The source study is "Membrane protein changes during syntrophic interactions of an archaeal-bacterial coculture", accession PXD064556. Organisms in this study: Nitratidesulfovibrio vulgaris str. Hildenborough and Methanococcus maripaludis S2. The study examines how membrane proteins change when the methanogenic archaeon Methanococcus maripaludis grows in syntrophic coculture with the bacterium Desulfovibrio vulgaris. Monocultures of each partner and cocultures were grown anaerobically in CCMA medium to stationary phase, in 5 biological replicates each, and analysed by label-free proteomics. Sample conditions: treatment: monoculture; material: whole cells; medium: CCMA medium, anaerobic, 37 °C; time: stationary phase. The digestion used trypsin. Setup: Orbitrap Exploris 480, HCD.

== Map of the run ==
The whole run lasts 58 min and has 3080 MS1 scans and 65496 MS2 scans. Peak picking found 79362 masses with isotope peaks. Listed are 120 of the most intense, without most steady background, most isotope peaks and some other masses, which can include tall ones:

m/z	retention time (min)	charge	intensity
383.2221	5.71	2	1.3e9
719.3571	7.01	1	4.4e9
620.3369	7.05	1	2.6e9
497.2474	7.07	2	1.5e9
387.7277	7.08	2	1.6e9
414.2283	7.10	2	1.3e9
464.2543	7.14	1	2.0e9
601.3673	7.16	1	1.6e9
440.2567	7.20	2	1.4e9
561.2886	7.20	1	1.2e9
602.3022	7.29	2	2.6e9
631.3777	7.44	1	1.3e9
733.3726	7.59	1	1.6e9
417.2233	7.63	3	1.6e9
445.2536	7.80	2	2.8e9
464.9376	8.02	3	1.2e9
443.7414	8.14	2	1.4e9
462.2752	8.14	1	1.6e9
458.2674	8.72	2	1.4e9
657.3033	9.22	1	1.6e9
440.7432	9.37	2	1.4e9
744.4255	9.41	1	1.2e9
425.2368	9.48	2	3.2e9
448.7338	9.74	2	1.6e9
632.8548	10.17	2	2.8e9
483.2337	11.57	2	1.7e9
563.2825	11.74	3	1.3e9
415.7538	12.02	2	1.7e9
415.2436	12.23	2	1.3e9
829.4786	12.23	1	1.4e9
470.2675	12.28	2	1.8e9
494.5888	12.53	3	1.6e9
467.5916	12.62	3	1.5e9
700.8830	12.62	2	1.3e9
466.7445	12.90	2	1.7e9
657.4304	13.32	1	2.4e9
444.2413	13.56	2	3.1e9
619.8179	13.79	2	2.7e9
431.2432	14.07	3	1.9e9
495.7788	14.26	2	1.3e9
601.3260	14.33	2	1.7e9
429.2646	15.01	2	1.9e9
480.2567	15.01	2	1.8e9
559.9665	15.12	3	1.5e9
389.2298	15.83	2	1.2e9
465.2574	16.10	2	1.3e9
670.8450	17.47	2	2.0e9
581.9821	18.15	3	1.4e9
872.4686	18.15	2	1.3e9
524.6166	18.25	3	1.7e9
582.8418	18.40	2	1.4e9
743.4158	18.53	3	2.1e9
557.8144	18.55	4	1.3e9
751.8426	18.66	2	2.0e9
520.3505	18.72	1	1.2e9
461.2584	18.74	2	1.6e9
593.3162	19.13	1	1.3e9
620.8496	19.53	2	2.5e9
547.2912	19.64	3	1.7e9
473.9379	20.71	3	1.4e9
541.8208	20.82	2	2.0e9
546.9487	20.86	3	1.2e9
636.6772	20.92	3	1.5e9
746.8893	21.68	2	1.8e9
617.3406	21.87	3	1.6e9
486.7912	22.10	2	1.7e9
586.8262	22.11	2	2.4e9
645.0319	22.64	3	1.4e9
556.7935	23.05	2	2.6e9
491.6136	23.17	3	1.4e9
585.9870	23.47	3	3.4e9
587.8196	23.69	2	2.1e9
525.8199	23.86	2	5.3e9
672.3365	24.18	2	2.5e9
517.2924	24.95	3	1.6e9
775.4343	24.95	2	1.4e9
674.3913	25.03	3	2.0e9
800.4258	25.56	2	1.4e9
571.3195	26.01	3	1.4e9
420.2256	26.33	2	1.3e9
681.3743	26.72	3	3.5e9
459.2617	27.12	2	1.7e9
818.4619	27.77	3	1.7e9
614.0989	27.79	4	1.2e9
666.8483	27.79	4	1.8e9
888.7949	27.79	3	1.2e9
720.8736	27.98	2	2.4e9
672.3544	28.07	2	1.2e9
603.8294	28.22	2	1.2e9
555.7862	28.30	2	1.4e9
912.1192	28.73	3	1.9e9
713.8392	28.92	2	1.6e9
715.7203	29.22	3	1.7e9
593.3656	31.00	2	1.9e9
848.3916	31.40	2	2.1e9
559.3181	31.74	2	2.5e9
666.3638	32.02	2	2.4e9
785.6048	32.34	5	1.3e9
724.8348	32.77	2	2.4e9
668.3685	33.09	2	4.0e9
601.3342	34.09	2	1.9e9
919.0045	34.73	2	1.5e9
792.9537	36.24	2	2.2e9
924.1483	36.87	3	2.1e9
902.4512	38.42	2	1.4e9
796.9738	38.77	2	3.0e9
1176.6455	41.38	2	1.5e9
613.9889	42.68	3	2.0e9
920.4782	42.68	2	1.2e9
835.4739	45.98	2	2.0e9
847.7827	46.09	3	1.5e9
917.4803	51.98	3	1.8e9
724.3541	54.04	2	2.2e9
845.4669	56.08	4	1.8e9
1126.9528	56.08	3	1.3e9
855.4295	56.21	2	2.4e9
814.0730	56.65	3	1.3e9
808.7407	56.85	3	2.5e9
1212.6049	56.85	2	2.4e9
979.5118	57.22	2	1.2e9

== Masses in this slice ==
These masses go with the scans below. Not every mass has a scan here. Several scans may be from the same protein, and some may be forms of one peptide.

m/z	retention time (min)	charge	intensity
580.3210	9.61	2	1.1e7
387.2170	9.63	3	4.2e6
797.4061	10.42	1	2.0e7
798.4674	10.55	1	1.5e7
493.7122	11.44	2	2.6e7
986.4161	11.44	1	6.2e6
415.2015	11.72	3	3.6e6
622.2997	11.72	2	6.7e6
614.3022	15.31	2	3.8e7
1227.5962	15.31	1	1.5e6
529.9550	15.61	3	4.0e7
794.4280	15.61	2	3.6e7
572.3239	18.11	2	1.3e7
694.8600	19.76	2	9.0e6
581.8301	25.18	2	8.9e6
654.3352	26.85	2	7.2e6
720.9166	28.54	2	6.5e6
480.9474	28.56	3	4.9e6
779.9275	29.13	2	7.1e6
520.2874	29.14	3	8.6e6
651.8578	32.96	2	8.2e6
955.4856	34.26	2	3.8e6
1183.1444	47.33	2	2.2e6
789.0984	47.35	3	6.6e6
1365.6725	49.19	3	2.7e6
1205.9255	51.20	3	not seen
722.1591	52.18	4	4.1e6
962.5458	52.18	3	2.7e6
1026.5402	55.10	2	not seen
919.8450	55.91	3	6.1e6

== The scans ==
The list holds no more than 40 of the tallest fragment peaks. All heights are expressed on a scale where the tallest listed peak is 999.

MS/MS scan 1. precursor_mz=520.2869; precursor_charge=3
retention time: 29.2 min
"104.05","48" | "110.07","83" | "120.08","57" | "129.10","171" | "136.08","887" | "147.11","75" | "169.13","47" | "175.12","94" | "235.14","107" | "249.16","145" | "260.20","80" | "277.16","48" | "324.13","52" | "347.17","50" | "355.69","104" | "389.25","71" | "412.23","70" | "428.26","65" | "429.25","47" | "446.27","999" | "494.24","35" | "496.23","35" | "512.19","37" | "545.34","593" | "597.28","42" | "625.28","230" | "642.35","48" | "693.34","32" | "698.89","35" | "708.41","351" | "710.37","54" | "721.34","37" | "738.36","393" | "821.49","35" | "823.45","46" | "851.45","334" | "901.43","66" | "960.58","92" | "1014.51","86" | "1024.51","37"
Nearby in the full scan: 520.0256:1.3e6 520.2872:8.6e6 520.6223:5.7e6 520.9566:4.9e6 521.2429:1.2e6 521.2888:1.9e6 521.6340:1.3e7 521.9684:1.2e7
Interpretation: LMNHELLYVGTLR, 99%
Source protein: Conserved archaeal protein (MMP0072, Q6M145)
Matched peaks: 104.05 = Imm-M | 110.07 = Imm-H | 136.08 = Imm-Y | 175.12 = y1 | 249.16 = int LY-CO | 277.16 = int LY | 389.25 = y3 | 428.26 = y4-H2O | 429.25 = y4-NH3 | 446.27 = y4 | 496.23 = b4 | 512.19 = int MNHE | 545.34 = y5 | 597.28 = a5 | 625.28 = b5 | 708.41 = y6 | 710.37 = a6 | 721.34 = b6-NH3 | 738.36 = b6 | 821.49 = y7 | 823.45 = a7 | 851.45 = b7 | 1014.51 = b8

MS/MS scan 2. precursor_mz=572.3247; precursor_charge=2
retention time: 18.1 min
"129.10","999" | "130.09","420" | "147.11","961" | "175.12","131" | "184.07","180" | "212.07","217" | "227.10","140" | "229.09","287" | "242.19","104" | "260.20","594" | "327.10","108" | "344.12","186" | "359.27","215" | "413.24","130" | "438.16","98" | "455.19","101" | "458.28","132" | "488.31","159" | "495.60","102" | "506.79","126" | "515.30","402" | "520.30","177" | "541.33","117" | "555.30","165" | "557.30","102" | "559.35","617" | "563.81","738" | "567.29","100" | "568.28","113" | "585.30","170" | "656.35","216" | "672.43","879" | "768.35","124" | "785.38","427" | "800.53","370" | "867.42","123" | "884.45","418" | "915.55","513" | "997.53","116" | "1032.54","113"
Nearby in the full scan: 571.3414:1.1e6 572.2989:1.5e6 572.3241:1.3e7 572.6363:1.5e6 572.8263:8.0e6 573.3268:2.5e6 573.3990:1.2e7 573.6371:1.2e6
Interpretation: NNDKLAEVLK, 99%
Source protein: Conserved archaeal protein (MMP0072, Q6M145)
Matched peaks: 129.10 = y1-H2O | 130.09 = y1-NH3 | 147.11 = y1 | 212.07 = b2-NH3 | 229.09 = b2 | 242.19 = y2-H2O | 260.20 = y2 | 327.10 = b3-NH3 | 344.12 = b3 | 359.27 = y3 | 413.24 = int LAEV | 455.19 = b4-NH3 | 458.28 = y8++ | 488.31 = y4 | 506.79 = y9-NH3++ | 515.30 = y9++ | 541.33 = y5-H2O | 557.30 = a5 | 559.35 = y5 | 563.81 = p-NH3++ | 567.29 = b5-H2O | 568.28 = b5-NH3 | 585.30 = b5 | 672.43 = y6 | 768.35 = b7-NH3 | 785.38 = b7 | 800.53 = y7 | 867.42 = b8-NH3 | 884.45 = b8 | 915.55 = y8 | 997.53 = b9

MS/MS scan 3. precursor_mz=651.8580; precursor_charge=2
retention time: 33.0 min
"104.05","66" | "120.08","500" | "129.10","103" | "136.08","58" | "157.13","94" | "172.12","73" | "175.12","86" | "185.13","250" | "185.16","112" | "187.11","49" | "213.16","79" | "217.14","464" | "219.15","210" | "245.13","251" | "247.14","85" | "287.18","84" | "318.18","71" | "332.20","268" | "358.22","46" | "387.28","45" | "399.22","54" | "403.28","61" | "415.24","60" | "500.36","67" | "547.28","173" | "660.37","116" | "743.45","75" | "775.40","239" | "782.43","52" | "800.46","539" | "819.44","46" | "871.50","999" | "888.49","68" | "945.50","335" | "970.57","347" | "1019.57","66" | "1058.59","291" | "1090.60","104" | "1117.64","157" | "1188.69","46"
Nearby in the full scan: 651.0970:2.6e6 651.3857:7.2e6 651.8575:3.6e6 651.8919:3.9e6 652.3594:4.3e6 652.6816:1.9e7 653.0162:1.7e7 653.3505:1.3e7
Interpretation: MILGIDIGGANTK, 99%
Source protein: Conserved archaeal protein (MMP0072, Q6M145)
Matched peaks: 104.05 = Imm-M | 129.10 = y1-H2O | 217.14 = a2 | 245.13 = b2 | 358.22 = b3 | 399.22 = int LGID | 415.24 = b4 | 547.28 = y6 | 660.37 = y7 | 775.40 = y8 | 888.49 = y9 | 945.50 = y10 | 1058.59 = y11
Probable co-eluting peptide: LAFVAGNELIVR, 2+, precursor 651.38. Ions: 175.12 = y1 | 185.13 = b2 | 332.20 = b3 | 500.36 = y4 | 743.45 = y6 | 800.46 = y7 | 871.50 = y8 | 970.57 = y9 | 1117.64 = y10

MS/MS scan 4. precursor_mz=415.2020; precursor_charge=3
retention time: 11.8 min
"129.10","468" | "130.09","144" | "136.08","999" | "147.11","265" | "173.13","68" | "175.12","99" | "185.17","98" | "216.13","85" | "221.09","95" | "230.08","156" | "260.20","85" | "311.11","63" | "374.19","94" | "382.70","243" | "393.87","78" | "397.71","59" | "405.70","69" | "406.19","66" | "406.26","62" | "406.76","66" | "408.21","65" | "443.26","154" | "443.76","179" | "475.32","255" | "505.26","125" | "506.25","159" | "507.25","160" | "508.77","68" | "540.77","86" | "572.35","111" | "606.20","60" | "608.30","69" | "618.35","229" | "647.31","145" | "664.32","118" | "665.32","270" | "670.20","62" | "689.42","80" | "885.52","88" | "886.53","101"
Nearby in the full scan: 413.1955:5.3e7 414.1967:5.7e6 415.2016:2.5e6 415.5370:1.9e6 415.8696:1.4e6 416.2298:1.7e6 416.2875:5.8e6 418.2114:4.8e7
Interpretation: YM(ox)DEDVSKIK, 99%
Source protein: Preprotein translocase subunit SecG (MMP1428, Q6LXC4)
Matched peaks: 129.10 = y1-H2O | 130.09 = y1-NH3 | 136.08 = Imm-Y | 147.11 = y1 | 260.20 = y2 | 311.11 = b2 | 393.87 = p-CH4SO+++ | 475.32 = y4 | 508.77 = y9-CH4SO++ | 540.77 = y9++ | 606.20 = b5-CH4SO | 670.20 = b5 | 689.42 = y6

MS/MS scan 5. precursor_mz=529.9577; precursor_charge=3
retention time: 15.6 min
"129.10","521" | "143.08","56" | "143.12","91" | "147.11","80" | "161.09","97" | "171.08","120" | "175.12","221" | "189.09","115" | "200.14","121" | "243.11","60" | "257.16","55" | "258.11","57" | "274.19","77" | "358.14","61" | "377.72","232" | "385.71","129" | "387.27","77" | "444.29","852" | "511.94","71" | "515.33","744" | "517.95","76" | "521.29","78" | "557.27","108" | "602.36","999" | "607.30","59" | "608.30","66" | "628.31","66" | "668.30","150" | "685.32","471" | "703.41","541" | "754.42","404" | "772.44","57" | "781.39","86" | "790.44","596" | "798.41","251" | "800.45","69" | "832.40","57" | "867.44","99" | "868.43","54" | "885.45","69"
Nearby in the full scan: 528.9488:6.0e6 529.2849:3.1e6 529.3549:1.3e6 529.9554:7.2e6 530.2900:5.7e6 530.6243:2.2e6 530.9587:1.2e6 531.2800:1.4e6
Interpretation: AKNQDAGLSTSAGLVR, 98%
Source protein: Preprotein translocase subunit SecG (MMP1428, Q6LXC4)
Matched peaks: 161.09 = int ST-CO | 171.08 = int ST-H2O | 175.12 = y1 | 189.09 = int ST | 200.14 = b2 | 243.11 = int NQ | 257.16 = y2-NH3 | 274.19 = y2 | 358.14 = int NQD | 387.27 = y3 | 444.29 = y4 | 515.33 = y5 | 557.27 = b5 | 602.36 = y6 | 628.31 = b6 | 668.30 = b7-NH3 | 685.32 = b7 | 703.41 = y7 | 781.39 = b8-NH3 | 790.44 = y8 | 798.41 = b8 | 867.44 = b9-H2O | 885.45 = b9

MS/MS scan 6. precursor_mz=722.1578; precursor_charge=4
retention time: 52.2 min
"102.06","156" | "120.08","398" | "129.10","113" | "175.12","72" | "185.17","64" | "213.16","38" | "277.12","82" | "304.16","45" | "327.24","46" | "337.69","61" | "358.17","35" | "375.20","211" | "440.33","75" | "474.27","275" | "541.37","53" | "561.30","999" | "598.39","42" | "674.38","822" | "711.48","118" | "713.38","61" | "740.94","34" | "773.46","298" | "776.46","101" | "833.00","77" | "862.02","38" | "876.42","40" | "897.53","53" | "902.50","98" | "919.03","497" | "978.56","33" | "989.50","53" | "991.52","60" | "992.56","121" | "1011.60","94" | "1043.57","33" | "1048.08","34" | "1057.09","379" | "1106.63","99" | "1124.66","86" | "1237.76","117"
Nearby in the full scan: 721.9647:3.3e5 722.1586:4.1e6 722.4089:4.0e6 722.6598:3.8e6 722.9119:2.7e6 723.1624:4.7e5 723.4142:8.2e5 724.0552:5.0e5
Interpretation: KVVITGIGENILKDALGDFEVISVAER, 75%; or KVVITGLGENILKDALGDFEVISVAER, 25%
The sequence fits with Ile and with Leu.
Source protein: Conserved archaeal protein (MMP0072, Q6M145)
Matched peaks for the leading candidate: 102.06 = Imm-E | 120.08 = Imm-F | 175.12 = y1 | 185.17 = int VI-CO | 213.16 = int VI | 277.12 = int FE | 304.16 = y2 | 327.24 = b3 | 337.69 = y6++ | 358.17 = y3-NH3 | 375.20 = y3 | 440.33 = b4 | 474.27 = y4 | 541.37 = b5 | 561.30 = y5 | 598.39 = b6 | 674.38 = y6 | 711.48 = b7 | 740.94 = b14++ | 773.46 = y7 | 776.46 = b15++ | 833.00 = b16++ | 897.53 = b9 | 902.50 = y8 | 919.03 = b18++ | 992.56 = b19++ | 1011.60 = b10 | 1048.08 = b20-H2O++ | 1057.09 = b20++ | 1106.63 = b21++ | 1124.66 = b11 | 1237.76 = b12

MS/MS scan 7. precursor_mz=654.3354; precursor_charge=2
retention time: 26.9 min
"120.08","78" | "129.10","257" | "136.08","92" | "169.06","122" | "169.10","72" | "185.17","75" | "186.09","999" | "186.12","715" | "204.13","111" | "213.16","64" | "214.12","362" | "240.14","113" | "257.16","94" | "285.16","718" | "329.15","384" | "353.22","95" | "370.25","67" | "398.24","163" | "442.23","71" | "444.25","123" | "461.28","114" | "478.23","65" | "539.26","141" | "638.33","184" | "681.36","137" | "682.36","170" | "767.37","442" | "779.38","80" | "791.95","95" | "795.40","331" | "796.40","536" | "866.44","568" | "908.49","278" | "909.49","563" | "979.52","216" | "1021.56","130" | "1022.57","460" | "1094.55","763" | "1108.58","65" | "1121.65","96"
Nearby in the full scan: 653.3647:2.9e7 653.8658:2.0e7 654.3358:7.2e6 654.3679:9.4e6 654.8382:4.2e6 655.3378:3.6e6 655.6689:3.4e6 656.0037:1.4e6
Interpretation: NVDIVEVYNSR, 99%
Source protein: Isoleucyl-tRNA synthetase related (MMP0377, Q6M094)
Matched peaks: 136.08 = Imm-Y | 186.12 = a2 | 214.12 = b2 | 329.15 = b3 | 442.23 = b4 | 539.26 = y4 | 638.33 = y5 | 767.37 = y6 | 866.44 = y7 | 979.52 = y8 | 1094.55 = y9

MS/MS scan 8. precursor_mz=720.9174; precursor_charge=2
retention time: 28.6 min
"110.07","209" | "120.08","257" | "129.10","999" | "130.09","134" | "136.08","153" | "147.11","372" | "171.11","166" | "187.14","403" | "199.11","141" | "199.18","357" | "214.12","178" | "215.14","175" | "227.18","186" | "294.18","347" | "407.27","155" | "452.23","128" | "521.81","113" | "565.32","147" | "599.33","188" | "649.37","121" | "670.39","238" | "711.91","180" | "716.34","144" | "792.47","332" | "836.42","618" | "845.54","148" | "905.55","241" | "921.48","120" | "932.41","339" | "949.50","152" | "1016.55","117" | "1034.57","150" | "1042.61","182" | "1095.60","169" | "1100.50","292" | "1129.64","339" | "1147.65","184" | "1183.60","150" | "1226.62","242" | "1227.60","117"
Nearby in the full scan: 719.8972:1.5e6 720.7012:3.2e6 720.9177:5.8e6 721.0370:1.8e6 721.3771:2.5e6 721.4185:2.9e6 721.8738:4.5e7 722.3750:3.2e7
Interpretation: TPISHLGNTILFK, 99%
Source protein: Conserved archaeal protein (MMP0072, Q6M145)
Matched peaks: 110.07 = Imm-H | 120.08 = Imm-F | 129.10 = y1-H2O | 130.09 = y1-NH3 | 147.11 = y1 | 171.11 = a2 | 187.14 = int TI-CO | 199.11 = b2 | 199.18 = int IL-CO | 215.14 = int TI | 227.18 = int IL | 294.18 = y2 | 407.27 = y3 | 452.23 = b9-H2O++ | 521.81 = y9++ | 565.32 = y10++ | 649.37 = b6 | 670.39 = y12++ | 711.91 = p-H2O++ | 792.47 = y7 | 905.55 = y8 | 921.48 = b9 | 1016.55 = b10-H2O | 1034.57 = b10 | 1042.61 = y9 | 1129.64 = y10 | 1147.65 = b11

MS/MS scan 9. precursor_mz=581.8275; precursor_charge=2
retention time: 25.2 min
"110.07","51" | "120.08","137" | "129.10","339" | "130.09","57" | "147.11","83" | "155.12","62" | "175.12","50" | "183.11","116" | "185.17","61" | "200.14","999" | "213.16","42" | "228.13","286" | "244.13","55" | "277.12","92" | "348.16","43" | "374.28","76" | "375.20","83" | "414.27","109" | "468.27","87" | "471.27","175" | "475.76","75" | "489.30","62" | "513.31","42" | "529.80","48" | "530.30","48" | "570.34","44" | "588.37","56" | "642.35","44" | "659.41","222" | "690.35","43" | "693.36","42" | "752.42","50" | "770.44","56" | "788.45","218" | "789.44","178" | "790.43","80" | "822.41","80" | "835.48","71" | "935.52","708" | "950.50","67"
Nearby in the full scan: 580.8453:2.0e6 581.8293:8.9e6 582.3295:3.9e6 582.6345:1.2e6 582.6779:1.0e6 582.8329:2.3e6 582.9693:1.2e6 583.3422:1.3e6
Interpretation: NIFEAVDKVK, 99%
Source protein: Isoleucyl-tRNA synthetase related (MMP0377, Q6M094)
Matched peaks: 120.08 = Imm-F | 129.10 = y1-H2O | 130.09 = y1-NH3 | 147.11 = y1 | 200.14 = a2 | 228.13 = b2 | 244.13 = int DK | 277.12 = int FE | 348.16 = int FEA | 374.28 = y3 | 375.20 = b3 | 468.27 = y8++ | 489.30 = y4 | 588.37 = y5 | 659.41 = y6 | 770.44 = y7-H2O | 788.45 = y7 | 935.52 = y8

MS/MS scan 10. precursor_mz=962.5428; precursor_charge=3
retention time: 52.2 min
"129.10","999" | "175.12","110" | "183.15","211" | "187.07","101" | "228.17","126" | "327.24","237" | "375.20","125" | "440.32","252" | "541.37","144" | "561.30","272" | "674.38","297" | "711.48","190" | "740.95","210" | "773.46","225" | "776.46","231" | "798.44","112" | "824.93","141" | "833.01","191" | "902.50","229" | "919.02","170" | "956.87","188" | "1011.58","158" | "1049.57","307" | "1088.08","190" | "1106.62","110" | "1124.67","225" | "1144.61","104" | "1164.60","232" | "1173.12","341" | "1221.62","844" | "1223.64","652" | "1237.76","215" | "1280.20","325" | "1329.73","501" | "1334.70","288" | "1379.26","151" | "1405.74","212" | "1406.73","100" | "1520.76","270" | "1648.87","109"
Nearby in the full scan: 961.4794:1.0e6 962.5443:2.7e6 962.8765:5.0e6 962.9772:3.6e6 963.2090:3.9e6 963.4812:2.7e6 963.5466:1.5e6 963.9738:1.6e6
Interpretation: KVVITGIGENILKDALGDFEVISVAER, 75%; or KVVITGLGENILKDALGDFEVISVAER, 25%
The sequence fits with Ile and with Leu.
Source protein: Conserved archaeal protein (MMP0072, Q6M145)
Matched peaks for the leading candidate: 175.12 = y1 | 187.07 = int GE | 228.17 = b2 | 327.24 = b3 | 375.20 = y3 | 440.32 = b4 | 541.37 = b5 | 561.30 = y5 | 674.38 = y6 | 711.48 = b7 | 740.95 = b14++ | 773.46 = y7 | 776.46 = b15++ | 824.93 = y15++ | 833.01 = b16++ | 902.50 = y8 | 919.02 = b18++ | 956.87 = p-NH3+++ | 1011.58 = b10 | 1049.57 = y9 | 1088.08 = y20++ | 1106.62 = b21++ | 1124.67 = b11 | 1144.61 = y21++ | 1164.60 = y10 | 1173.12 = y22++ | 1221.62 = y11 | 1223.64 = y23++ | 1237.76 = b12 | 1280.20 = y24++ | 1329.73 = y25++ | 1334.70 = y12 | 1379.26 = y26++ | 1405.74 = y13 | 1520.76 = y14 | 1648.87 = y15

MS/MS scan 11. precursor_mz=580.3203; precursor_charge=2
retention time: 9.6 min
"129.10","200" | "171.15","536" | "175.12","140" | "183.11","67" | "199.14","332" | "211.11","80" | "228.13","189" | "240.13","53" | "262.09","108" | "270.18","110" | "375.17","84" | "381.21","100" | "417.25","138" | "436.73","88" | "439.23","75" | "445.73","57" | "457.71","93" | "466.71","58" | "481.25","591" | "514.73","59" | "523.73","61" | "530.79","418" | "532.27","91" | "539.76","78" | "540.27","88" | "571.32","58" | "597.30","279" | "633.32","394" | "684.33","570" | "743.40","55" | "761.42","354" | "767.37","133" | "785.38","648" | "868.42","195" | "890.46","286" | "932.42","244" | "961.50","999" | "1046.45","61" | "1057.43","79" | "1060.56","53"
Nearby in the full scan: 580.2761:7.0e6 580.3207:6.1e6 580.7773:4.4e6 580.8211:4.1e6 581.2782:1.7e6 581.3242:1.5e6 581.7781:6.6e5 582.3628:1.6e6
Interpretation: VVAEKTDLER, 99%
Source protein: Conserved archaeal protein (MMP0072, Q6M145)
Matched peaks: 171.15 = a2 | 175.12 = y1 | 199.14 = b2 | 270.18 = b3 | 381.21 = y6++ | 417.25 = y3 | 436.73 = y7-H2O++ | 445.73 = y7++ | 481.25 = y8++ | 530.79 = y9++ | 532.27 = y4 | 571.32 = p-H2O++ | 633.32 = y5 | 743.40 = b7 | 761.42 = y6 | 890.46 = y7 | 961.50 = y8 | 1060.56 = y9
Probable co-eluting peptide: LNM(ox)TSGTYTR, 2+, precursor 580.27. Ions: 228.13 = b2 | 375.17 = b3 | 439.23 = y3 | 597.30 = y5 | 684.33 = y6 | 785.38 = y7 | 932.42 = y8 | 1046.45 = y9

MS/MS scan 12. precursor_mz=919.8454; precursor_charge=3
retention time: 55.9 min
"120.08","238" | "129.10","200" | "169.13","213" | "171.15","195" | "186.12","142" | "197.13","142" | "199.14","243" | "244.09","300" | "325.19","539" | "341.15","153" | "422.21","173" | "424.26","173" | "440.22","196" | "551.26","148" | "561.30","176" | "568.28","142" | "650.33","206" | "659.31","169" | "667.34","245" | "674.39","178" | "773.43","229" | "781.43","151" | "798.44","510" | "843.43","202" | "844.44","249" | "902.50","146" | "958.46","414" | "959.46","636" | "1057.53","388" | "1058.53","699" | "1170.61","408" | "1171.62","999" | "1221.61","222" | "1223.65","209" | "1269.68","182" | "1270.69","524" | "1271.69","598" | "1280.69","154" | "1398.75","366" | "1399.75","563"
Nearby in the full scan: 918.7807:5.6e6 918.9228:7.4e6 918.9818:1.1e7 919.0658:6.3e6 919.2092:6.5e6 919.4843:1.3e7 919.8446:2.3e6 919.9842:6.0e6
Interpretation: VVITGIGENILKDALGDFEVISVAER, 45%; or VVITGLGENILKDALGDFEVISVAER, 15%; or anything else, 40%
The sequence fits with Ile and with Leu.
Source protein: Conserved archaeal protein (MMP0072, Q6M145), if the peptide is right
Matched peaks for the leading candidate: 120.08 = Imm-F | 171.15 = a2 | 199.14 = b2 | 561.30 = y5 | 674.39 = y6 | 902.50 = y8 | 1221.61 = y11 | 1223.65 = y23++ | 1271.69 = y24-NH3++
Probable co-eluting peptide: ENPVQVLVDALENSGPR, 2+, precursor 918.98. Ions: 244.09 = b2 | 341.15 = b3 | 440.22 = b4 | 568.28 = b5 | 659.31 = y6 | 667.34 = b6 | 843.43 = y8 | 958.46 = y9 | 1057.53 = y10 | 1170.61 = y11 | 1269.68 = y12

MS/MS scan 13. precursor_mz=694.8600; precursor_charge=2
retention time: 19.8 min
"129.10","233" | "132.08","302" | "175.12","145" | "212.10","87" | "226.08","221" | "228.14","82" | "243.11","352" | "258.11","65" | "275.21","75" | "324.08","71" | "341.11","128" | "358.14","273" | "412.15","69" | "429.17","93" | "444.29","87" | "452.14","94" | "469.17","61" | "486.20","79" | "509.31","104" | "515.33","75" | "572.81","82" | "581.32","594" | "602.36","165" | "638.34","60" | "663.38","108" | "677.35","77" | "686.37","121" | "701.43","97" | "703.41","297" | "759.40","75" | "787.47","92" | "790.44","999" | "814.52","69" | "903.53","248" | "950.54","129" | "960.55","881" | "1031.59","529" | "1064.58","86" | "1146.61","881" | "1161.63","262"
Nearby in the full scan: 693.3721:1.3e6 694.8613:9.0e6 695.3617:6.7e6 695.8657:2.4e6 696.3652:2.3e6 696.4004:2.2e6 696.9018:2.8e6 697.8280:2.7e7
Compared with scan 5, the neutral mass is about 199.15 Da lighter. The peaks in common include scan 5's y1, y4, y5, y6, y7 and y8.
Interpretation: NQDAGLSTSAGLVR, 99%
Source protein: Preprotein translocase subunit SecG (MMP1428, Q6LXC4)
Matched peaks: 175.12 = y1 | 226.08 = b2-NH3 | 243.11 = b2 | 341.11 = b3-NH3 | 358.14 = b3 | 412.15 = b4-NH3 | 429.17 = b4 | 444.29 = y4 | 469.17 = b5-NH3 | 486.20 = b5 | 515.33 = y5 | 602.36 = y6 | 703.41 = y7 | 790.44 = y8 | 903.53 = y9 | 960.55 = y10 | 1031.59 = y11 | 1146.61 = y12

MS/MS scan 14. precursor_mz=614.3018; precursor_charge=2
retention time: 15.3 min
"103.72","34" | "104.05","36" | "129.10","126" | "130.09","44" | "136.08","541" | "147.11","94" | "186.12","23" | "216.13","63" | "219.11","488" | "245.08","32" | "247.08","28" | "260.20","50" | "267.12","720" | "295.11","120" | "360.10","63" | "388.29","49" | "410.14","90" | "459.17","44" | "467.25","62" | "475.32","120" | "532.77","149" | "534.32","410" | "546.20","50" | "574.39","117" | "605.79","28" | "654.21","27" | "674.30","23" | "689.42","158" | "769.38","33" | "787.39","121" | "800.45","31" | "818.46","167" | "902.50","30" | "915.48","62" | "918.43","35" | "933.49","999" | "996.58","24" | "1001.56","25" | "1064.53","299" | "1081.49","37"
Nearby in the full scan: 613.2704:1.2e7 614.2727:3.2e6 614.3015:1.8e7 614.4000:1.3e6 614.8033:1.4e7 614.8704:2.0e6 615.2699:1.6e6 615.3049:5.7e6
Against scan 4, the neutral mass is about 16.00 Da lighter. Recurring here: that scan's y1, y2, y4 and y6. Moved by the same mass, divided by the ion's charge: that scan's b2 to 295.11, b5 to 654.21, y9++ to 532.77.
Interpretation: YMDEDVSKIK, 99%
Source protein: Preprotein translocase subunit SecG (MMP1428, Q6LXC4)
Matched peaks: 104.05 = Imm-M | 129.10 = y1-H2O | 130.09 = y1-NH3 | 136.08 = Imm-Y | 147.11 = y1 | 216.13 = int SK | 245.08 = int DE | 247.08 = int MD | 260.20 = y2 | 267.12 = a2 | 295.11 = b2 | 360.10 = int DED | 388.29 = y3 | 410.14 = b3 | 459.17 = int DEDV | 467.25 = y8++ | 475.32 = y4 | 532.77 = y9++ | 574.39 = y5 | 605.79 = p-NH3++ | 654.21 = b5 | 689.42 = y6 | 800.45 = y7-H2O | 818.46 = y7 | 915.48 = y8-H2O | 933.49 = y8 | 1064.53 = y9 | 1081.49 = b9

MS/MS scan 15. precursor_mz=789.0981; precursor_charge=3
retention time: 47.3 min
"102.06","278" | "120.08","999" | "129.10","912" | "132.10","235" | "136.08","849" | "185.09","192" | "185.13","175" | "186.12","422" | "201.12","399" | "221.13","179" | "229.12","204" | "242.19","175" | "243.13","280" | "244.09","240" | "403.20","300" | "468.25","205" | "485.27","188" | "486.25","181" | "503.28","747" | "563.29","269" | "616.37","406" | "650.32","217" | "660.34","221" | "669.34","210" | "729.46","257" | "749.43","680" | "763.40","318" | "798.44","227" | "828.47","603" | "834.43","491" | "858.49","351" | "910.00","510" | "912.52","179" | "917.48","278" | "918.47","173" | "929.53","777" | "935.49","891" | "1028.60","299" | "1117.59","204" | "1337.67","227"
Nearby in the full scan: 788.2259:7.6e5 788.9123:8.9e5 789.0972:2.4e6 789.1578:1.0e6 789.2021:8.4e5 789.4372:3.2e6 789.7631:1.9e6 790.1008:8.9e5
Interpretation: YGKDVSLATPSFAVAELLKNEL, 85%; or YGKDVSLATPSFAVAELLKNEI, 15%
The sequence fits with Ile and with Leu.
Source protein: Conserved archaeal protein (MMP0072, Q6M145)
Matched peaks for the leading candidate: 102.06 = Imm-E | 120.08 = Imm-F | 132.10 = y1 | 136.08 = Imm-Y | 185.09 = int PS | 185.13 = int LA | 186.12 = int GK | 201.12 = int SL | 242.19 = int LK | 243.13 = y2-H2O | 244.09 = int NE | 403.20 = int PSFA | 468.25 = b9++ | 485.27 = y4-H2O | 486.25 = y4-NH3 | 503.28 = y4 | 563.29 = b5 | 616.37 = y5 | 650.32 = b6 | 660.34 = b13-H2O++ | 669.34 = b13++ | 729.46 = y6 | 763.40 = b7 | 834.43 = b8 | 858.49 = y7 | 912.52 = y8-NH3 | 917.48 = b9-H2O | 918.47 = b9-NH3 | 929.53 = y8 | 935.49 = b9 | 1028.60 = y9 | 1117.59 = b21++ | 1337.67 = b13

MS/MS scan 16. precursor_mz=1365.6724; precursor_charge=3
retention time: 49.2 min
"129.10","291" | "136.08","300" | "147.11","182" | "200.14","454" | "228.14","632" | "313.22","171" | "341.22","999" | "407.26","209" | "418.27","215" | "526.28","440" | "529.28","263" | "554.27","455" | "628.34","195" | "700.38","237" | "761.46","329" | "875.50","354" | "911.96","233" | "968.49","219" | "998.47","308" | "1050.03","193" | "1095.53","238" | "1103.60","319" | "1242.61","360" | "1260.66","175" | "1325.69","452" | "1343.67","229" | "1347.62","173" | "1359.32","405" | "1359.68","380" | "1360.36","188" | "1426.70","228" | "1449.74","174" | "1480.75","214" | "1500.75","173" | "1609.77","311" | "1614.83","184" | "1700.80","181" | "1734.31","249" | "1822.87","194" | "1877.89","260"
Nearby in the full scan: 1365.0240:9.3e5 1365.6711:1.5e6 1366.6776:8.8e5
Interpretation: NLLMGVGSDAHFPWEVGNAYLNVEDFDLDNPKEFLK isolated at M+1, 85%; or anything else, 15%
Source protein: Isoleucyl-tRNA synthetase related (MMP0377, Q6M094)
Matched peaks: 129.10 = y1-H2O | 136.08 = Imm-Y | 147.11 = y1 | 200.14 = a2 | 228.14 = b2 | 313.22 = a3 | 341.22 = b3 | 407.26 = y3 | 529.28 = b5 | 628.34 = b6 | 761.46 = y6 | 875.50 = y7 | 911.96 = y15++ | 968.49 = y16++ | 998.47 = b19++ | 1050.03 = y17++ | 1095.53 = b11 | 1103.60 = y9 | 1242.61 = b12 | 1359.32 = p-H2O+++ | 1426.70 = y24++ | 1480.75 = y12 | 1609.77 = y13 | 1822.87 = y15

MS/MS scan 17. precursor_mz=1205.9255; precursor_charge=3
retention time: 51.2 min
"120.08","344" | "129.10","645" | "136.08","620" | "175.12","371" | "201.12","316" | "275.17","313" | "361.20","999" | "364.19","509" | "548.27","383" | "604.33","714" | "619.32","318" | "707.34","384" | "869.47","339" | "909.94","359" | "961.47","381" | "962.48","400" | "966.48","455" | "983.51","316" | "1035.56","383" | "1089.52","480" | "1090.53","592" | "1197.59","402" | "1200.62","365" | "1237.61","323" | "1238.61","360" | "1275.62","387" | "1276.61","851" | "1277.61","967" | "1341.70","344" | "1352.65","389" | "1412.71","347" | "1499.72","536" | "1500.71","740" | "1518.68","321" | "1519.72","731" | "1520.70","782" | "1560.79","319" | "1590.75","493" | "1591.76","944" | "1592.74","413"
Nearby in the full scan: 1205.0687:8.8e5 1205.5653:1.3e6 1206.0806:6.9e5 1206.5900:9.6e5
Interpretation: KEGVDNILNAAESAFGSNISVFDSDGNFISLEGAK, 90%
Source protein: Conserved archaeal protein (MMP0072, Q6M145)
Matched peaks: 120.08 = Imm-F | 129.10 = y1-H2O | 201.12 = y2-NH3 | 275.17 = y3 | 604.33 = y6 | 619.32 = y12++ | 869.47 = b8 | 966.48 = b9-NH3 | 983.51 = b9 | 1035.56 = y10 | 1237.61 = y12 | 1238.61 = y12 iso1 | 1341.70 = b13 | 1352.65 = y13 | 1412.71 = b14 | 1499.72 = y14 | 1500.71 = y14 iso1 | 1592.74 = y31-H2O++

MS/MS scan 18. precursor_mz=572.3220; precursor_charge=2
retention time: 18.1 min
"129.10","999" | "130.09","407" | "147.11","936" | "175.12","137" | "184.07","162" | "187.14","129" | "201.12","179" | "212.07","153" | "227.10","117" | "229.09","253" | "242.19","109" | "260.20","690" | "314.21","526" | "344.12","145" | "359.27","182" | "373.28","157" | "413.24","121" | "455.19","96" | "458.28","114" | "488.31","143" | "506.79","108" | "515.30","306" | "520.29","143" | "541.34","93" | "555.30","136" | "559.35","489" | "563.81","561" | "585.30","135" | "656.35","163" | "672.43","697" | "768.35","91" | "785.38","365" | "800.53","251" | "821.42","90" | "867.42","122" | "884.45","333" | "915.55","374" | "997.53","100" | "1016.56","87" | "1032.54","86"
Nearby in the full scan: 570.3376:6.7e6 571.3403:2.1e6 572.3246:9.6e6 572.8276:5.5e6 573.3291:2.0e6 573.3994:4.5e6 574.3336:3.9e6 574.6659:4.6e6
Same precursor as scan 2 and at about the same time. Recurring here: scan 2's y3, y4, y5, y6, y7, y8, y8++ and y9++.
Interpretation: NNDKLAEVLK, 99%
Source protein: Conserved archaeal protein (MMP0072, Q6M145)
Matched peaks: 129.10 = y1-H2O | 130.09 = y1-NH3 | 147.11 = y1 | 212.07 = b2-NH3 | 229.09 = b2 | 242.19 = y2-H2O | 260.20 = y2 | 344.12 = b3 | 359.27 = y3 | 413.24 = int LAEV | 455.19 = b4-NH3 | 458.28 = y8++ | 488.31 = y4 | 506.79 = y9-NH3++ | 515.30 = y9++ | 541.34 = y5-H2O | 559.35 = y5 | 563.81 = p-NH3++ | 585.30 = b5 | 672.43 = y6 | 768.35 = b7-NH3 | 785.38 = b7 | 800.53 = y7 | 867.42 = b8-NH3 | 884.45 = b8 | 915.55 = y8 | 997.53 = b9

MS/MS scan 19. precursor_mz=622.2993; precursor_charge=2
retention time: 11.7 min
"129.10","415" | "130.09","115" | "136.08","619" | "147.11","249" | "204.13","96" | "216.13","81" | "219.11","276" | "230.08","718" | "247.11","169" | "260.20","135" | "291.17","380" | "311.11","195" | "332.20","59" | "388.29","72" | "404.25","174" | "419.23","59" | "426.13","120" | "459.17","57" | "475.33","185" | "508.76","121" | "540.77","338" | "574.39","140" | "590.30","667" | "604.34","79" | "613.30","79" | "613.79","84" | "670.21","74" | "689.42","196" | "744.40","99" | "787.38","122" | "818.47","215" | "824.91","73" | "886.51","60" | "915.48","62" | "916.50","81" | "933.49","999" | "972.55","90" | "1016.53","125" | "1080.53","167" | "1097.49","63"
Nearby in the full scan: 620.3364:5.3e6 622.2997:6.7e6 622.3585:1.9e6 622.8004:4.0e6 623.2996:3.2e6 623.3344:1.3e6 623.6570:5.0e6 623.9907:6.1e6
The same neutral mass as scan 4, in a different charge state and at about the same time. The peaks in common include that scan's b2, b5, y1, y2, y4, y6 and y9++.
Interpretation: YM(ox)DEDVSKIK, 99%
Source protein: Preprotein translocase subunit SecG (MMP1428, Q6LXC4)
Matched peaks: 129.10 = y1-H2O | 130.09 = y1-NH3 | 136.08 = Imm-Y | 147.11 = y1 | 216.13 = int SK | 247.11 = b2-CH4SO | 260.20 = y2 | 311.11 = b2 | 388.29 = y3 | 426.13 = b3 | 459.17 = int DEDV | 475.33 = y4 | 508.76 = y9-CH4SO++ | 540.77 = y9++ | 574.39 = y5 | 590.30 = p-CH4SO++ | 670.21 = b5 | 689.42 = y6 | 818.47 = y7 | 915.48 = y8-H2O | 933.49 = y8 | 1016.53 = y9-CH4SO | 1080.53 = y9 | 1097.49 = b9

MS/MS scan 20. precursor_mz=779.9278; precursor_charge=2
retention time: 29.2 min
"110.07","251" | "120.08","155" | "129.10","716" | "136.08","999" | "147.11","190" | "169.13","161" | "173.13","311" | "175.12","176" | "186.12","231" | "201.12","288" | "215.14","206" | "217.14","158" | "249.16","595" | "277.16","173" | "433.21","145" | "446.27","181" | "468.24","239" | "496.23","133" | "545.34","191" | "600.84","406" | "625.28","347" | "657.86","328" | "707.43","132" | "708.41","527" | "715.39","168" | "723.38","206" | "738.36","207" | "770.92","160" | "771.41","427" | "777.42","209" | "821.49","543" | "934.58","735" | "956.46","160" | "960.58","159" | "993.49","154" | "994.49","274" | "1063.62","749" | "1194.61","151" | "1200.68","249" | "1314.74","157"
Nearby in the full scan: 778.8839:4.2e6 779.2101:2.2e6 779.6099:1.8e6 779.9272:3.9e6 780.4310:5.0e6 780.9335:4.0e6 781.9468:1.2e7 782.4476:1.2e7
The same neutral mass as scan 1, in a different charge state and at about the same time. Recurring here: scan 1's b4, b5, b6, y1, y4, y5, y6 and y7.
Interpretation: LMNHELLYVGTLR, 99%
Source protein: Conserved archaeal protein (MMP0072, Q6M145)
Matched peaks: 110.07 = Imm-H | 136.08 = Imm-Y | 175.12 = y1 | 215.14 = int TL | 217.14 = a2 | 249.16 = int LY-CO | 277.16 = int LY | 446.27 = y4 | 468.24 = a4 | 496.23 = b4 | 545.34 = y5 | 600.84 = y10++ | 625.28 = b5 | 657.86 = y11++ | 708.41 = y6 | 723.38 = y12++ | 738.36 = b6 | 770.92 = p-H2O++ | 771.41 = p-NH3++ | 821.49 = y7 | 934.58 = y8 | 1063.62 = y9 | 1200.68 = y10

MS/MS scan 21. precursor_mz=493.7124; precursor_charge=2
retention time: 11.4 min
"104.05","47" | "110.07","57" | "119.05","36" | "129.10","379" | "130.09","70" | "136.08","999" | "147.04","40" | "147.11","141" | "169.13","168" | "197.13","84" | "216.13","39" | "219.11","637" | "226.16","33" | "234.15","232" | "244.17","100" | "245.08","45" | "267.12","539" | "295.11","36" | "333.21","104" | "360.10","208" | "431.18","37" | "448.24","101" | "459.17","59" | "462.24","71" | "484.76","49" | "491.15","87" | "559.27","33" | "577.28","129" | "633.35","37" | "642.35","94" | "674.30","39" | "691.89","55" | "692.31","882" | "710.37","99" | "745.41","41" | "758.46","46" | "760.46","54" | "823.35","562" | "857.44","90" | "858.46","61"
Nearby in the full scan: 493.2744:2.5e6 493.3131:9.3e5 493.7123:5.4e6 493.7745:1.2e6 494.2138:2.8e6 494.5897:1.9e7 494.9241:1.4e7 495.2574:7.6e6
Compared with scan 14, this peptide measures about 241.18 Da lighter. The peaks in common include that scan's b2 and y1. Moved by the same mass: that scan's y4 to 234.15 (y2 here), y5 to 333.21 (y3 here), y6 to 448.24 (y4 here), y7 to 577.28 (y5 here), y8 to 692.31 (y6 here).
Interpretation: YMDEDVSK, 99%
Source protein: Preprotein translocase subunit SecG (MMP1428, Q6LXC4)
Matched peaks: 104.05 = Imm-M | 129.10 = y1-H2O | 130.09 = y1-NH3 | 136.08 = Imm-Y | 147.11 = y1 | 216.13 = y2-H2O | 234.15 = y2 | 245.08 = int DE | 267.12 = a2 | 295.11 = b2 | 333.21 = y3 | 360.10 = int DED | 431.18 = int EDVS | 448.24 = y4 | 459.17 = int DEDV | 491.15 = int MDED | 559.27 = y5-H2O | 577.28 = y5 | 674.30 = y6-H2O | 692.31 = y6 | 823.35 = y7

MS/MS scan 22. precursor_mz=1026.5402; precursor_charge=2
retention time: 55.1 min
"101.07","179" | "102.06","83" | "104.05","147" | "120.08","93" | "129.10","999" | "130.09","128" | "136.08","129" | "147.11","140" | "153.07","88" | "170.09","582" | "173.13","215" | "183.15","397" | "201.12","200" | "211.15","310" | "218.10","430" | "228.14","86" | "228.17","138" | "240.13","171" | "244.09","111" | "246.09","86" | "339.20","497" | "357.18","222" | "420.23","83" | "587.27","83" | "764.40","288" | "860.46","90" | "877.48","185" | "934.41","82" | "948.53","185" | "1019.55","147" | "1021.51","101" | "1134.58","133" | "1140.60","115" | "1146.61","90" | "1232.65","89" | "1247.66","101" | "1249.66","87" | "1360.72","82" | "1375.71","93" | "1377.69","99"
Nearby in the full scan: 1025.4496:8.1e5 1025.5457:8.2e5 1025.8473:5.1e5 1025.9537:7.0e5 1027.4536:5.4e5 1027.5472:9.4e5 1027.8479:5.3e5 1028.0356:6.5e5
Interpretation: unknown

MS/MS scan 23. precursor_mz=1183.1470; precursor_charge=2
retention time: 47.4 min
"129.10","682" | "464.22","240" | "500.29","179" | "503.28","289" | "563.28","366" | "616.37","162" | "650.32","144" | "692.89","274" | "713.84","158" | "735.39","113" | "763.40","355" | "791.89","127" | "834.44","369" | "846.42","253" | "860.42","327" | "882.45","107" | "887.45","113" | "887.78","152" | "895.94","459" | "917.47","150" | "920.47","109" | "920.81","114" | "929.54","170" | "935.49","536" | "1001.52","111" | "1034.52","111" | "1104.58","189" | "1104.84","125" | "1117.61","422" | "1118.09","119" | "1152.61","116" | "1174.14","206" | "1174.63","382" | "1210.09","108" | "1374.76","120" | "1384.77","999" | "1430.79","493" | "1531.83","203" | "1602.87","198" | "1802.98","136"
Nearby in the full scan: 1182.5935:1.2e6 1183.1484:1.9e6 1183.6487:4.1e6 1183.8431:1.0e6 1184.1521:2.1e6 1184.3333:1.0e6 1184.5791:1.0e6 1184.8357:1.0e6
Same neutral mass as scan 15, at another charge and at about the same time. Recurring here: that scan's b6, b7, b8, b9, b21++, y4, y5 and y8.
Interpretation: YGKDVSLATPSFAVAELLKNEL, 75%; or YGKDVSLATPSFAVAELLKNEI, 10%
The sequence fits with Ile and with Leu.
Source protein: Conserved archaeal protein (MMP0072, Q6M145)
Matched peaks for the leading candidate: 464.22 = b4 | 503.28 = y4 | 563.28 = b5 | 616.37 = y5 | 650.32 = b6 | 763.40 = b7 | 834.44 = b8 | 917.47 = b9-H2O | 929.54 = y8 | 935.49 = b9 | 1117.61 = b21++ | 1174.14 = p-H2O++ | 1174.63 = p-NH3++ | 1430.79 = y13 | 1531.83 = y14 | 1602.87 = y15 | 1802.98 = y17

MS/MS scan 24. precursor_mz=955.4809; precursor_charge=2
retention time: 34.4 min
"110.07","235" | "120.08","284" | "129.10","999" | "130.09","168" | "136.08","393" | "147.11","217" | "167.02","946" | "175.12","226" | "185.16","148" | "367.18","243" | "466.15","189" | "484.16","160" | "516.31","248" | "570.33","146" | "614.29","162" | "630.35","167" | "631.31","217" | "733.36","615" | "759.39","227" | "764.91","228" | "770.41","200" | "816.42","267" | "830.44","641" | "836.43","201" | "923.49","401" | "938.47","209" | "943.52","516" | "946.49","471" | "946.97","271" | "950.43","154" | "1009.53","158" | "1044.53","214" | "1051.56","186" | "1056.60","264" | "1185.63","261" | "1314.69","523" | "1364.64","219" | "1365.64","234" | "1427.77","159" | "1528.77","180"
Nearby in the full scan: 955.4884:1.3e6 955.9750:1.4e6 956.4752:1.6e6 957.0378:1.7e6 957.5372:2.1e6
Interpretation: EHSETVLEIAQQGANQR, 25%; or anything else, 75%
Source protein: DSBA-like thioredoxin domain protein (DVU_0034, Q72G27, Nitratidesulfovibrio vulgaris), if the peptide is right
Matched peaks: 110.07 = Imm-H | 175.12 = y1 | 946.97 = p-NH3++ | 1365.64 = b12 | 1427.77 = y13

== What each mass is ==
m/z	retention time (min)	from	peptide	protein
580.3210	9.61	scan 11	VVAEKTDLER	Conserved archaeal protein (Q6M145)
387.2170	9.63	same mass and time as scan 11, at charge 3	VVAEKTDLER	Conserved archaeal protein (Q6M145)
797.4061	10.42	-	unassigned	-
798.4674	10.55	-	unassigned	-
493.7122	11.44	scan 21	YMDEDVSK	Preprotein translocase subunit SecG (Q6LXC4)
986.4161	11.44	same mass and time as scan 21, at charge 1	YMDEDVSK	Preprotein translocase subunit SecG (Q6LXC4)
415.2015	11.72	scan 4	YM(ox)DEDVSKIK	Preprotein translocase subunit SecG (Q6LXC4)
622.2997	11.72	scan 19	YM(ox)DEDVSKIK	Preprotein translocase subunit SecG (Q6LXC4)
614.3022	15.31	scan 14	YMDEDVSKIK	Preprotein translocase subunit SecG (Q6LXC4)
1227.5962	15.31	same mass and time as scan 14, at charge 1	YMDEDVSKIK	Preprotein translocase subunit SecG (Q6LXC4)
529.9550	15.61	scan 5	AKNQDAGLSTSAGLVR	Preprotein translocase subunit SecG (Q6LXC4)
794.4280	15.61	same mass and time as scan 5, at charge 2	AKNQDAGLSTSAGLVR	Preprotein translocase subunit SecG (Q6LXC4)
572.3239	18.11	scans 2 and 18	NNDKLAEVLK	Conserved archaeal protein (Q6M145)
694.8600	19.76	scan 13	NQDAGLSTSAGLVR	Preprotein translocase subunit SecG (Q6LXC4)
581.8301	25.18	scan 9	NIFEAVDKVK	Isoleucyl-tRNA synthetase related (Q6M094)
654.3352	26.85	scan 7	NVDIVEVYNSR	Isoleucyl-tRNA synthetase related (Q6M094)
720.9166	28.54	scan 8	TPISHLGNTILFK	Conserved archaeal protein (Q6M145)
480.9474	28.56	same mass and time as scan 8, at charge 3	TPISHLGNTILFK	Conserved archaeal protein (Q6M145)
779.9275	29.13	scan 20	LMNHELLYVGTLR	Conserved archaeal protein (Q6M145)
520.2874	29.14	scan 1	LMNHELLYVGTLR	Conserved archaeal protein (Q6M145)
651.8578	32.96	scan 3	MILGIDIGGANTK	Conserved archaeal protein (Q6M145)
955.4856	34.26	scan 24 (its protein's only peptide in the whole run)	EHSETVLEIAQQGANQR (only a guess)	DSBA-like thioredoxin domain protein (Q72G27), if the peptide is right (rests on one peptide)
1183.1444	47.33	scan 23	YGKDVSLATPSFAVAELLKNEL (I or L uncertain)	Conserved archaeal protein (Q6M145)
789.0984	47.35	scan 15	YGKDVSLATPSFAVAELLKNEL	Conserved archaeal protein (Q6M145)
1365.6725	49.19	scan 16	NLLMGVGSDAHFPWEVGNAYLNVEDFDLDNPKEFLK isolated at M+1	Isoleucyl-tRNA synthetase related (Q6M094)
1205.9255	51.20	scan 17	KEGVDNILNAAESAFGSNISVFDSDGNFISLEGAK	Conserved archaeal protein (Q6M145)
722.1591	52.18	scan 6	KVVITGIGENILKDALGDFEVISVAER (I or L uncertain)	Conserved archaeal protein (Q6M145)
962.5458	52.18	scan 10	KVVITGIGENILKDALGDFEVISVAER (I or L uncertain)	Conserved archaeal protein (Q6M145)
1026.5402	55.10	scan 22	unassigned	-
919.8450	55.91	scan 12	VVITGIGENILKDALGDFEVISVAER (only a guess)	Conserved archaeal protein (Q6M145), if the peptide is right

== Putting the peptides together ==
- Scans 1, 2, 3, 6, 8, 10, 11, 15, 17, 18, 20 and 23: 8 peptides of Conserved archaeal protein (MMP0072, Q6M145). These scans cover residues 1-13, 35-44, 69-103, 149-184 and 278-326 of its 326 residues. Scan 12 may belong here too.
- Scans 4, 5, 13, 14, 19 and 21: 4 peptides of Preprotein translocase subunit SecG (MMP1428, Q6LXC4). These scans cover residues 2-27 of its 53 residues.
- Scans 7, 9 and 16: 3 peptides of Isoleucyl-tRNA synthetase related (MMP0377, Q6M094). These scans cover residues 74-83, 117-127 and 145-180 of its 214 residues.